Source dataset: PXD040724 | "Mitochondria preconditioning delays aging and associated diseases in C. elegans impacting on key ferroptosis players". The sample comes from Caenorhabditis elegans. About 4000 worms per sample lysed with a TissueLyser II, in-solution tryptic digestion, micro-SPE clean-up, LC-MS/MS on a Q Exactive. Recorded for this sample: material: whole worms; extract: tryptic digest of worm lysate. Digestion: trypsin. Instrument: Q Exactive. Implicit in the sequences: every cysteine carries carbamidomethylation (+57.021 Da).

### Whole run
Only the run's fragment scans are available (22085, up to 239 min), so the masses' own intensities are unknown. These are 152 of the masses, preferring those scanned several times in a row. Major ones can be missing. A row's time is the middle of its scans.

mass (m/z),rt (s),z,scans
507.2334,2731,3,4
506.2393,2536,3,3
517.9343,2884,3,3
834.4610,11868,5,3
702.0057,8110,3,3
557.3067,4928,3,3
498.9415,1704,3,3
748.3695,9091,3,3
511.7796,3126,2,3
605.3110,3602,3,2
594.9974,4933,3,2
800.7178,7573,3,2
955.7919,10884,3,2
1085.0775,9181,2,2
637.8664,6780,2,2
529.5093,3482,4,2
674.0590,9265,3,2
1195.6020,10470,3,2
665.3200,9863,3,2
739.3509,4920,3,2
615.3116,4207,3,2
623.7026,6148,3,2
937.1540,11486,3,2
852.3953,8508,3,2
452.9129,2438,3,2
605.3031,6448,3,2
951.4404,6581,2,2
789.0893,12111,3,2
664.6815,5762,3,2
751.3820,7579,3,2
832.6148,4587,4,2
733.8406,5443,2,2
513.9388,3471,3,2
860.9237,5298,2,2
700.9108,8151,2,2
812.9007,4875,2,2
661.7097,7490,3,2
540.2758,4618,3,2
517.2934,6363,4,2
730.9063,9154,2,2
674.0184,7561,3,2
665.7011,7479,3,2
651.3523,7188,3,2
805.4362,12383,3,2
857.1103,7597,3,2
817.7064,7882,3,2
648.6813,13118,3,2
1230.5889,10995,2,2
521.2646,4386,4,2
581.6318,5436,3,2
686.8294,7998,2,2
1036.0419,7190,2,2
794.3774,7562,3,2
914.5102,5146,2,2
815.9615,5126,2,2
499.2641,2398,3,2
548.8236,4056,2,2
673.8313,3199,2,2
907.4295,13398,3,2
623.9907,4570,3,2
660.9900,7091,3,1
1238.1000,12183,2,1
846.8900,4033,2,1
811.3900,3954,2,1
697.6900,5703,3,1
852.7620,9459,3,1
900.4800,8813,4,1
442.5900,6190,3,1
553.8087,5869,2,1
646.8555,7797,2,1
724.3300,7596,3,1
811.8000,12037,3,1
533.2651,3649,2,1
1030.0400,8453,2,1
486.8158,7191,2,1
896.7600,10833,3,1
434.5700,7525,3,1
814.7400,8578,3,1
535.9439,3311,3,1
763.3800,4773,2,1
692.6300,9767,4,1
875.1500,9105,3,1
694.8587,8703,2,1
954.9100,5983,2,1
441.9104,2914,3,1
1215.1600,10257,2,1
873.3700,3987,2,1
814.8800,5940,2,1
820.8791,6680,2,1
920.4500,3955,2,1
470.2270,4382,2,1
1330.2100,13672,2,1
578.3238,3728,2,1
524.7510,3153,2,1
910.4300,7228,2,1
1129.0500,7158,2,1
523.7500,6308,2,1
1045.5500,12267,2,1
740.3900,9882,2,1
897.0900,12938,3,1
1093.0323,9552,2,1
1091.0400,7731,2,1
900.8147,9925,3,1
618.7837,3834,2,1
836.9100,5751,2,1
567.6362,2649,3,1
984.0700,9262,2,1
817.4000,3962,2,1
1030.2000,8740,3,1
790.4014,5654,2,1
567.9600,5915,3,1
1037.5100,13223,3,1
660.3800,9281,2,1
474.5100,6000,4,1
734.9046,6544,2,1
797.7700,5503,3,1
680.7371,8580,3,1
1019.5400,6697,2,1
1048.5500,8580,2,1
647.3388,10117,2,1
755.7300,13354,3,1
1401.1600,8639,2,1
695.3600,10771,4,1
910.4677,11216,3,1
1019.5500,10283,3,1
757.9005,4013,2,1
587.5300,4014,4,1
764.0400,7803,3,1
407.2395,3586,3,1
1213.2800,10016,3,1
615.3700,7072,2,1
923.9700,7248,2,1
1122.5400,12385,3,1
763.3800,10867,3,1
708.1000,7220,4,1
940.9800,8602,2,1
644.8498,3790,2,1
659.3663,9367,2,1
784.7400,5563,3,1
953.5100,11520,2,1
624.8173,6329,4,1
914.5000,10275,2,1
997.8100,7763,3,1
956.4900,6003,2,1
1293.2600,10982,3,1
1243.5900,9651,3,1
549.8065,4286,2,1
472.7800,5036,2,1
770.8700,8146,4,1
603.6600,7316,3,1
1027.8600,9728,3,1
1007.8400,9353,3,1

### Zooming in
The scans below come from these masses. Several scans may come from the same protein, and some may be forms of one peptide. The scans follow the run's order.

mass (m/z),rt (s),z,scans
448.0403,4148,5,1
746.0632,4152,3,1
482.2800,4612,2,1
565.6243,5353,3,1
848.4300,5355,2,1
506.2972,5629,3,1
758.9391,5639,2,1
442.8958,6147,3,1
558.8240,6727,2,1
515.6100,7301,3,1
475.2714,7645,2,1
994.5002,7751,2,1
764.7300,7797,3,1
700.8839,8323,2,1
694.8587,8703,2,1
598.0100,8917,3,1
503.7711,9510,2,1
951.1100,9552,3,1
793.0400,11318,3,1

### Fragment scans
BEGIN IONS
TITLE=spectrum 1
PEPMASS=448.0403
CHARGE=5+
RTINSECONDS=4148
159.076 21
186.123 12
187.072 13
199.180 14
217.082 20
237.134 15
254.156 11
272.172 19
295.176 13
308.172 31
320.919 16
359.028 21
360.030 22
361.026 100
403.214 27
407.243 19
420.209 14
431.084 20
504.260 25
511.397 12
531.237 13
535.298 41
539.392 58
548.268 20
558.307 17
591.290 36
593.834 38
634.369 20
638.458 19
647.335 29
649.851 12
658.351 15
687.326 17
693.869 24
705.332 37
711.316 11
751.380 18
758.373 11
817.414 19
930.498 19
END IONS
ID: AVHVQVTDAEAGKLESFHVAK
Probability correct: 99%
Protein: Electron transfer flavoprotein subunit beta (etfb-1, Q9TXI4)
Peak annotations: b3 = 308.172; b4 = 407.243; b5 = 535.298; y10++ = 558.307; y11++ = 593.834; b6 = 634.369; y12-NH3++ = 649.851; y12++ = 658.351; y13++ = 693.869; y14++ = 751.380; y7 = 817.414; y8 = 930.498

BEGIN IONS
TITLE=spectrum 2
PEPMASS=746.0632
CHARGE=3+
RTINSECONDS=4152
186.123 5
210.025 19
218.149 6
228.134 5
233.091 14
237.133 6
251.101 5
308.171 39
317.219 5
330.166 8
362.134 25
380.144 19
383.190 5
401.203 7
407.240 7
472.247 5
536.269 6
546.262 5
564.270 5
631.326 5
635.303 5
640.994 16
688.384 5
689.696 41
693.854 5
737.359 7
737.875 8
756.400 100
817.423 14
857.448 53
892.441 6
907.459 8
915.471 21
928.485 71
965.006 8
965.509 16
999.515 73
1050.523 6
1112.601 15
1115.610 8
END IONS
Same neutral mass as scan 1, in a different charge state and at about the same time. Shared peaks include that scan's b3, b4 and y7.
ID: AVHVQVTDAEAGKLESFHVAK
Probability correct: 90%
Protein: Electron transfer flavoprotein subunit beta (etfb-1, Q9TXI4)
Peak annotations: y2 = 218.149; b3 = 308.171; y3 = 317.219; b4 = 407.240; y6 = 688.384; y7 = 817.423; y17++ = 915.471; y18++ = 965.006; y18++ M+1 = 965.509; b10 = 1050.523; y10 = 1115.610
Another precursor seems to contribute: YSELAATPLQNER [z=2] - b2 = 251.101; b3 = 380.144; y4 = 546.262; b5 = 564.270; b6 = 635.303; y6 = 756.400; y7 = 857.448; y8 = 928.485; y9 = 999.515; y10 = 1112.601

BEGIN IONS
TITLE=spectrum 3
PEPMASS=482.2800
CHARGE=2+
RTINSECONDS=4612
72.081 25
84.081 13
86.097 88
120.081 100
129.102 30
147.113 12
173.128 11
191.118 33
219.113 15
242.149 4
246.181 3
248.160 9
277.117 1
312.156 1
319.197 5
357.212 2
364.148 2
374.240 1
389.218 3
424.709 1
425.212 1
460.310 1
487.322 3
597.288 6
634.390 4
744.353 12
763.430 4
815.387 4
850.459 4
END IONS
ID: LSEFLQVK
Probability correct: 99%
Protein: Dual specificity mitogen-activated protein kinase kinase mek-2 (mek-2, Q10664)
Peak annotations: imm(V) = 72.081; imm(K-NH3) = 84.081; imm(L/I) = 86.097; imm(F) = 120.081; y1-H2O = 129.102; y1 = 147.113; a2 = 173.128; internal LQ = 242.149; y2 = 246.181; internal EF = 277.117; b3-H2O = 312.156; y3-NH3 = 357.212; internal SEF = 364.148; y3 = 374.240; internal FLQ = 389.218; y4 = 487.322; y5 = 634.390; y6 = 763.430; y7 = 850.459

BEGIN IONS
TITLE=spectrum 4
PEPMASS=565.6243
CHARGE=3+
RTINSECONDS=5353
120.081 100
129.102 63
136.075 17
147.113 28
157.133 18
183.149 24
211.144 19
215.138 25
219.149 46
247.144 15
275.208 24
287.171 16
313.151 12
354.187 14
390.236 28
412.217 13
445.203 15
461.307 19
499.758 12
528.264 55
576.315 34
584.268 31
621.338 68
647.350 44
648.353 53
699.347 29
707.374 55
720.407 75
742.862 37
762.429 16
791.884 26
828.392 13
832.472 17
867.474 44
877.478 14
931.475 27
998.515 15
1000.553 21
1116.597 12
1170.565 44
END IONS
ID: LPSAGVGDMFVCSVKK
Probability correct: 99%
Protein: Large ribosomal subunit protein uL14 (rpl-23, P48158)
Peak annotations: imm(F) = 120.081; y1-H2O = 129.102; y1 = 147.113; a2 = 183.149; b2 = 211.144; internal FV-CO = 219.149; internal FV = 247.144; y2 = 275.208; internal PSAG = 313.151; internal PSAGV = 412.217; y4 = 461.307; y8++ = 499.758; y5 = 621.338; y13++ = 699.347; y6 = 720.407; y14++ = 742.862; b9 = 828.392; y7 = 867.474; y8 = 998.515; y10 = 1170.565

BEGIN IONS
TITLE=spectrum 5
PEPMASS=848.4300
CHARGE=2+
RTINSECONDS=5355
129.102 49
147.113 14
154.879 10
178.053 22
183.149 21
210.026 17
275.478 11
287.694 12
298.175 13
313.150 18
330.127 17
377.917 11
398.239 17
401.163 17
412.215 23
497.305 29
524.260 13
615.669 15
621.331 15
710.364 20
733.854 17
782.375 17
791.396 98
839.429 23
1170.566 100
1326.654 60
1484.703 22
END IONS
ID: LPSAGVGDMFVCSVKK selected as M+1
Probability correct: 90%
Protein: Large ribosomal subunit protein uL14 (rpl-23, P48158)
Peak annotations: y1-H2O = 129.102; y1 = 147.113; a2 = 183.149; b3 = 298.175; internal PSAG = 313.150; y5 = 621.331; y14-H2O++ = 733.854; y15-H2O++ = 782.375; y15++ = 791.396; parent-NH3++ = 839.429; y10 = 1170.566; y12 = 1326.654; y14 = 1484.703

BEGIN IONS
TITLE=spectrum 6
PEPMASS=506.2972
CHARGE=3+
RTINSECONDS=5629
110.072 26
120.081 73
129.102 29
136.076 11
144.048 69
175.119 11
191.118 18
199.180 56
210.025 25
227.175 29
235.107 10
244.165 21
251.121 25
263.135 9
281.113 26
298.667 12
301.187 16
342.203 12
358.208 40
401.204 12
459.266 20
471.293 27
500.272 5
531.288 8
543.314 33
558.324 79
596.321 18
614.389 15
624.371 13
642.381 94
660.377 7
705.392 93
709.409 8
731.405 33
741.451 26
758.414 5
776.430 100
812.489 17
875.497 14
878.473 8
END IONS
ID: KLATEVVAFSLGGPK
Probability correct: 99%
Protein: Electron transfer flavoprotein subunit beta (etfb-1, Q9TXI4)
Peak annotations: imm(F) = 120.081; y1-H2O = 129.102; internal FS = 235.107; y2 = 244.165; y3 = 301.187; y4 = 358.208; internal ATEV = 401.204; y5 = 471.293; b5 = 543.314; y6 = 558.324; a6 = 614.389; b6-H2O = 624.371; b6 = 642.381; y7 = 705.392; b7 = 741.451; y8-H2O = 758.414; y8 = 776.430; b8 = 812.489; y9 = 875.497

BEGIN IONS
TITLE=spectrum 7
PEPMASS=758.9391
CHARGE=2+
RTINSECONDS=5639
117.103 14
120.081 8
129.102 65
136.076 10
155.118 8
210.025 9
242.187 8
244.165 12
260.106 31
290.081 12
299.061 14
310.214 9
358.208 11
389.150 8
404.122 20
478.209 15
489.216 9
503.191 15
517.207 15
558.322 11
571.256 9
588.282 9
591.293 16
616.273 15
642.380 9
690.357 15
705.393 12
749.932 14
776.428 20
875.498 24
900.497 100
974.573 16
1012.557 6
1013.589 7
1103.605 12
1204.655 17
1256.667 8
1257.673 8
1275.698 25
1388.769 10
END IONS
The same neutral mass as scan 6, in a different charge state and at about the same time. Shared peaks include scan 6's b6, y2, y4, y6, y7, y8 and y9.
ID: KLATEVVAFSLGGPK
Probability correct: 99%
Protein: Electron transfer flavoprotein subunit beta (etfb-1, Q9TXI4)
Peak annotations: imm(F) = 120.081; y1-H2O = 129.102; b2 = 242.187; y2 = 244.165; y4 = 358.208; y6 = 558.322; b6 = 642.380; y7 = 705.393; parent-H2O++ = 749.932; y8 = 776.428; y9 = 875.498; y10 = 974.573; y11 = 1103.605; y12 = 1204.655; b13-NH3 = 1256.667; y13-H2O = 1257.673; y13 = 1275.698; y14 = 1388.769

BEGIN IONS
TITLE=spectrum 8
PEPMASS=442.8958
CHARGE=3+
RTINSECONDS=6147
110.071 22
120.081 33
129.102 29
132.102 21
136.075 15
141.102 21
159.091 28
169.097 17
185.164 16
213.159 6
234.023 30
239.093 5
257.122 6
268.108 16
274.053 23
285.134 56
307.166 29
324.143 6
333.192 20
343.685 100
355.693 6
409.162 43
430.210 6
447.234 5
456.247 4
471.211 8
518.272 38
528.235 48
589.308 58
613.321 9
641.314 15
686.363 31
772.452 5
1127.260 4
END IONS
ID: FHWGIPAANWK
Probability correct: 99%
Protein: CUB_2 domain-containing protein (C34H4.2, O45143)
Peak annotations: imm(H) = 110.071; imm(F) = 120.081; y1-H2O = 129.102; internal PA-CO = 141.102; imm(W) = 159.091; internal PA = 169.097; internal AAN = 257.122; b2 = 285.134; internal HW = 324.143; y2 = 333.192; y6++ = 343.685; y3-NH3 = 430.210; y3 = 447.234; b3 = 471.211; y4 = 518.272; b4 = 528.235; y5 = 589.308; a5 = 613.321; b5 = 641.314; y6 = 686.363

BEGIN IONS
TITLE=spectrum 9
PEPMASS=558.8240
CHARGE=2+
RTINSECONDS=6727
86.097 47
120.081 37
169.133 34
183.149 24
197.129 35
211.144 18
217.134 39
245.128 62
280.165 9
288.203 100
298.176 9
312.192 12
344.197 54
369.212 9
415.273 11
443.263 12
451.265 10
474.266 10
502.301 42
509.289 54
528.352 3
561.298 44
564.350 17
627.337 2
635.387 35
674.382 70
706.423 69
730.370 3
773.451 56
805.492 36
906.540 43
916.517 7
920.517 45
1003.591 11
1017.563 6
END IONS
ID: VPFVLSADLR
Probability correct: 99%
Protein: Electron transfer flavoprotein subunit beta (etfb-1, Q9TXI4)
Peak annotations: imm(L/I) = 86.097; imm(F) = 120.081; a2 = 169.133; b2 = 197.129; internal PF-CO = 217.134; internal PF = 245.128; y2 = 288.203; b3 = 344.197; a4 = 415.273; b4 = 443.263; y4 = 474.266; y9++ = 509.289; y5 = 561.298; y6 = 674.382; y7 = 773.451; y8 = 920.517; y9 = 1017.563
Another precursor seems to contribute: LPTVAAIIYR [z=2] - b2 = 211.144; b3 = 312.192; y3 = 451.265; y4 = 564.350; y5 = 635.387; y6 = 706.423; y7 = 805.492; y8 = 906.540; y9 = 1003.591

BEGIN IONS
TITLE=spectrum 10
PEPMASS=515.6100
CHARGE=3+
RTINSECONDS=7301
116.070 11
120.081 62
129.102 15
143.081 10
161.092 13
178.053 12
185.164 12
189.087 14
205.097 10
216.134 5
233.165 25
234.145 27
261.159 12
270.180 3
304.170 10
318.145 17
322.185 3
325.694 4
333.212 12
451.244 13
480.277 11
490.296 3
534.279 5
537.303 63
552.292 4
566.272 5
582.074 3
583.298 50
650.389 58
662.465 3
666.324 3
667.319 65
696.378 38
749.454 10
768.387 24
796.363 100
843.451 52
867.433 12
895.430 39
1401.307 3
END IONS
ID: RFFTDEVIGFVSK
Probability correct: 99%
Protein: Dual specificity mitogen-activated protein kinase kinase mek-2 (mek-2, Q10664)
Peak annotations: imm(F) = 120.081; y1-H2O = 129.102; internal GF = 205.097; y2-H2O = 216.134; y2 = 234.145; internal VIG = 270.180; y6++ = 325.694; y3 = 333.212; b3 = 451.244; y4 = 480.277; b4-H2O = 534.279; y5 = 537.303; b4 = 552.292; y6 = 650.389; b5 = 667.319; y7 = 749.454; b6 = 796.363; a7 = 867.433; b7 = 895.430

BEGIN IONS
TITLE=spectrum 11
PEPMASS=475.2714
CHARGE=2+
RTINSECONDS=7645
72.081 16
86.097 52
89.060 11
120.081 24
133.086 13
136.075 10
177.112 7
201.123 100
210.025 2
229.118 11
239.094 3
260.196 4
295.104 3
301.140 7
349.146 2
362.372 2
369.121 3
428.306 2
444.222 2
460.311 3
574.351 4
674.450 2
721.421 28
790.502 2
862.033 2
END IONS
ID: DIFNSLLK
Probability correct: 99%
Protein: DUF38 domain-containing protein (CELE_F10A3.17, A7LPJ5)
Peak annotations: imm(L/I) = 86.097; imm(F) = 120.081; a2 = 201.123; b2 = 229.118; y2 = 260.196; y4 = 460.311; y5 = 574.351; y6 = 721.421

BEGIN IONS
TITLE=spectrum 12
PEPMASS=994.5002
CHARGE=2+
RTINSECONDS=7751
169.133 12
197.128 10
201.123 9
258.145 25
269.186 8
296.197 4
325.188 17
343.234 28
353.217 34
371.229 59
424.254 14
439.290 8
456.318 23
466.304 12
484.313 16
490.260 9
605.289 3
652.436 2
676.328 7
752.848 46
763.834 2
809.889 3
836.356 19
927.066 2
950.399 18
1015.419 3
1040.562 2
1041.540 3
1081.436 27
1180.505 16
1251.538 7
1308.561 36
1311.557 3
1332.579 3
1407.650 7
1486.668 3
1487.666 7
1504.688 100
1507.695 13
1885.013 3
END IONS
ID: ISLGLPVGAVMNCADNTGAK
Probability correct: 99%
Protein: Large ribosomal subunit protein uL14 (rpl-23, P48158)
Peak annotations: internal PV-CO = 169.133; internal PV = 197.128; b2 = 201.123; y3-NH3 = 258.145; b3-H2O = 296.197; internal PVGA = 325.188; a4 = 343.234; b4-H2O = 353.217; b4 = 371.229; internal PVGAV = 424.254; a5 = 456.318; b5-H2O = 466.304; b5 = 484.313; y5 = 490.260; y6 = 605.289; y7 = 676.328; y15++ = 752.848; y8 = 836.356; y9 = 950.399; y10 = 1081.436; y11 = 1180.505; y12 = 1251.538; y13 = 1308.561; y15-H2O = 1486.668; y15-NH3 = 1487.666; y15 = 1504.688

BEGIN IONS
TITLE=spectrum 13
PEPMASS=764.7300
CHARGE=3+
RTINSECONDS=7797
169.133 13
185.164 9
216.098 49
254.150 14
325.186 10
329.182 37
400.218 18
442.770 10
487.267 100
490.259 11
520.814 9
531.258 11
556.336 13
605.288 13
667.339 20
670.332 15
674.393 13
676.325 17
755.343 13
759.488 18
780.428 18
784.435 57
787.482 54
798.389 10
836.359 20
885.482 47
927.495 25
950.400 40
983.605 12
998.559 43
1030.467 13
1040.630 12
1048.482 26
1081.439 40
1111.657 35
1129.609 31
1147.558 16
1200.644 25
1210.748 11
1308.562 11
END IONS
ID: FRISLGLPVGAVMNCADNTGAK selected as M+1
Probability correct: 99%
Protein: Large ribosomal subunit protein uL14 (rpl-23, P48158)
Peak annotations: internal NT = 216.098; internal PVG = 254.150; internal PVGA = 325.186; b8++ = 442.770; b4-NH3 = 487.267; y5 = 490.259; b10++ = 520.814; b11++ = 556.336; y6 = 605.288; b6 = 674.393; y7 = 676.325; a7 = 759.488; b7 = 787.482; y8 = 836.359; y9 = 950.400; b9 = 983.605; b10 = 1040.630; y10 = 1081.439; b11 = 1111.657; b12 = 1210.748; y13 = 1308.562

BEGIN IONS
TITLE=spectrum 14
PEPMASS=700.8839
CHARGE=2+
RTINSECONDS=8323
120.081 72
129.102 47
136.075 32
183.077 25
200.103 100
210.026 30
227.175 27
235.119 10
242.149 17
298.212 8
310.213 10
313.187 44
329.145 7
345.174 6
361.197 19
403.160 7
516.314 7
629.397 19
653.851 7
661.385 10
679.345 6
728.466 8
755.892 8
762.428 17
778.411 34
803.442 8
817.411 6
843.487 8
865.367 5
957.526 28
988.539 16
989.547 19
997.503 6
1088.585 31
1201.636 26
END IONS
ID: AQLMNDVLNALAK
Probability correct: 99%
Protein: Protein arginine methyltransferase NDUFAF7 homolog, mitochondrial (ZK1128.1, Q09644)
Peak annotations: y1-H2O = 129.102; b2-NH3 = 183.077; b2 = 200.103; b3 = 313.187; internal NDV = 329.145; y5 = 516.314; y6 = 629.397; y7 = 728.466; y8 = 843.487; y10 = 1088.585

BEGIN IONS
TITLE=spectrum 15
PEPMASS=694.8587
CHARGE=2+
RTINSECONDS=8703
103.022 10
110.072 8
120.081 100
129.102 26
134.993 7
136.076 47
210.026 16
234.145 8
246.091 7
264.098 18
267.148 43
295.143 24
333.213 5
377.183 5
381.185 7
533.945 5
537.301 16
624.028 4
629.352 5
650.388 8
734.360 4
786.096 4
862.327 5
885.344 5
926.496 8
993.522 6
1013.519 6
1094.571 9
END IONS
Against scan 10, this peptide measures about 156.11 Da lighter. Recurring here: scan 10's y2, y3, y5 and y6. Shifted by that mass: scan 10's b3 to 295.143 (b2 here).
ID: FFTDEVIGFVSK
Probability correct: 99%
Protein: Dual specificity mitogen-activated protein kinase kinase mek-2 (mek-2, Q10664)
Peak annotations: imm(F) = 120.081; y1-H2O = 129.102; y2 = 234.145; a2 = 267.148; b2 = 295.143; y3 = 333.213; y5 = 537.301; y6 = 650.388; y9 = 993.522; y10 = 1094.571

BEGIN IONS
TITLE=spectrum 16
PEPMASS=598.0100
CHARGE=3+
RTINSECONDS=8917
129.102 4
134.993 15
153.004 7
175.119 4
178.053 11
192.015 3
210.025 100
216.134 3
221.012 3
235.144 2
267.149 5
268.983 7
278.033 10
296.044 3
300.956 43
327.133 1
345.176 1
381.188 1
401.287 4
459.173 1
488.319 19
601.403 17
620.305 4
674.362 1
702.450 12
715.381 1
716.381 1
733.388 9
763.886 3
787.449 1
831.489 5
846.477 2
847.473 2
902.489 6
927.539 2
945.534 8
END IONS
ID: unknown

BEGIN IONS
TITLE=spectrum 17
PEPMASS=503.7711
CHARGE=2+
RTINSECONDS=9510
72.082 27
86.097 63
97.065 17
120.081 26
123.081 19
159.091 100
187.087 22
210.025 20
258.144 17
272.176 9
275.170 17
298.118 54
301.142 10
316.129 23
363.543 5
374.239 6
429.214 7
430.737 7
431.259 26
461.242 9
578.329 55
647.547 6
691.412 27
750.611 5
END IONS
ID: (ac)-SWLFGVQK
Probability correct: 99%
Protein: ATPase family AAA domain-containing protein 3 (atad-3, Q20748)
Peak annotations: imm(V) = 72.082; imm(L/I) = 86.097; imm(F) = 120.081; imm(W) = 159.091; y2-NH3 = 258.144; y2 = 275.170; b2-H2O = 298.118; b2 = 316.129; y3 = 374.239; b3 = 429.214; y7-NH3++ = 430.737; y4 = 431.259; y5 = 578.329; y6 = 691.412

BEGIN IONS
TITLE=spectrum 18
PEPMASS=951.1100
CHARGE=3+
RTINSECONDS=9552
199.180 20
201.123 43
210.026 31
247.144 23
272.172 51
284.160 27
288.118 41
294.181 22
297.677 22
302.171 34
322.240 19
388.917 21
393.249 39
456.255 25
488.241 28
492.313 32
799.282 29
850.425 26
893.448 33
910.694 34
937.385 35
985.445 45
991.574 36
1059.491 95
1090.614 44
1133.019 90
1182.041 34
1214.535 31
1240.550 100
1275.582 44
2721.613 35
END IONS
ID: SLTADVFFTQ(deam)YADHDDQGEFAVFVK
Probability correct: 35%
Other candidates: SLTADVFFTQYADHDDQ(deam)GEFAVFVK, 35%
Protein: Dual specificity mitogen-activated protein kinase kinase mek-2 (mek-2, Q10664), if the peptide is right
Peak annotations (top candidate): b2 = 201.123; b3-H2O = 284.160; internal TAD = 288.118; b3 = 302.171; y3 = 393.249; b5 = 488.241; y4 = 492.313; y18++ = 1059.491; y19++ = 1133.019; y22++ = 1275.582

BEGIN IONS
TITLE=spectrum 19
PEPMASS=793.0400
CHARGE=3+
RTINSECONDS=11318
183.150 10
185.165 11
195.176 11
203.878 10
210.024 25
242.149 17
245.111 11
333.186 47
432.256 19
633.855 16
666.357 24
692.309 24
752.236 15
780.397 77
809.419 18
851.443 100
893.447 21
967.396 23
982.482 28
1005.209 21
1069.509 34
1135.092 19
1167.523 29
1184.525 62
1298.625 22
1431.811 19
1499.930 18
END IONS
ID: LCDFGVSGMLIDSMANSFVGTR
Probability correct: 90%
Protein: Dual specificity mitogen-activated protein kinase kinase mek-2 (mek-2, Q10664)
Peak annotations: y3 = 333.186; y4 = 432.256; y6 = 666.357; b6 = 692.309; y7 = 780.397; y8 = 851.443; b9 = 967.396; y9 = 982.482; y10 = 1069.509; y11-NH3 = 1167.523; y11 = 1184.525

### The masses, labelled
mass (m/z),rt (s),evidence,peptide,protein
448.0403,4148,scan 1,AVHVQVTDAEAGKLESFHVAK,etfb-1
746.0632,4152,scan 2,AVHVQVTDAEAGKLESFHVAK,etfb-1
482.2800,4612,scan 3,LSEFLQVK,mek-2
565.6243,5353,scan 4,LPSAGVGDMFVCSVKK,rpl-23
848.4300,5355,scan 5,LPSAGVGDMFVCSVKK selected as M+1,rpl-23
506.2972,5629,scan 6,KLATEVVAFSLGGPK,etfb-1
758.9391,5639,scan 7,KLATEVVAFSLGGPK,etfb-1
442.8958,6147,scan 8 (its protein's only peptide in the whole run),FHWGIPAANWK,C34H4.2 (rests on one peptide)
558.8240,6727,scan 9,VPFVLSADLR,etfb-1
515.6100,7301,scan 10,RFFTDEVIGFVSK,mek-2
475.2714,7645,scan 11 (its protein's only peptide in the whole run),DIFNSLLK,DUF38 domain-containing protein (A7LPJ5) (rests on one peptide)
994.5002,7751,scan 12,ISLGLPVGAVMNCADNTGAK,rpl-23
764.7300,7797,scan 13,FRISLGLPVGAVMNCADNTGAK selected as M+1,rpl-23
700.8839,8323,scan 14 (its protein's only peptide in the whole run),AQLMNDVLNALAK,ZK1128.1 (rests on one peptide)
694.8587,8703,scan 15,FFTDEVIGFVSK,mek-2
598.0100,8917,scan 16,not assigned,-
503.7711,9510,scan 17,(ac)-SWLFGVQK,atad-3
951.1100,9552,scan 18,SLTADVFFTQ(deam)YADHDDQGEFAVFVK (only a guess),"mek-2, if the peptide is right"
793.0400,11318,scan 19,LCDFGVSGMLIDSMANSFVGTR,mek-2

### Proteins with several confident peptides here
- Scans 1, 2, 6, 7 and 9: 3 peptides of Electron transfer flavoprotein subunit beta (etfb-1, Q9TXI4). These scans cover residues 53-67, 83-103 and 175-184 of its 255 residues.
- Scans 3, 10, 15 and 19: 4 peptides of Dual specificity mitogen-activated protein kinase kinase mek-2 (mek-2, Q10664). These scans cover residues 55-62, 211-232 and 327-339 of its 387 residues. Scan 18 may belong here too.
- Scans 4, 5, 12 and 13: 3 peptides of Large ribosomal subunit protein uL14 (rpl-23, P48158). These scans cover residues 14-35 and 52-67 of its 140 residues.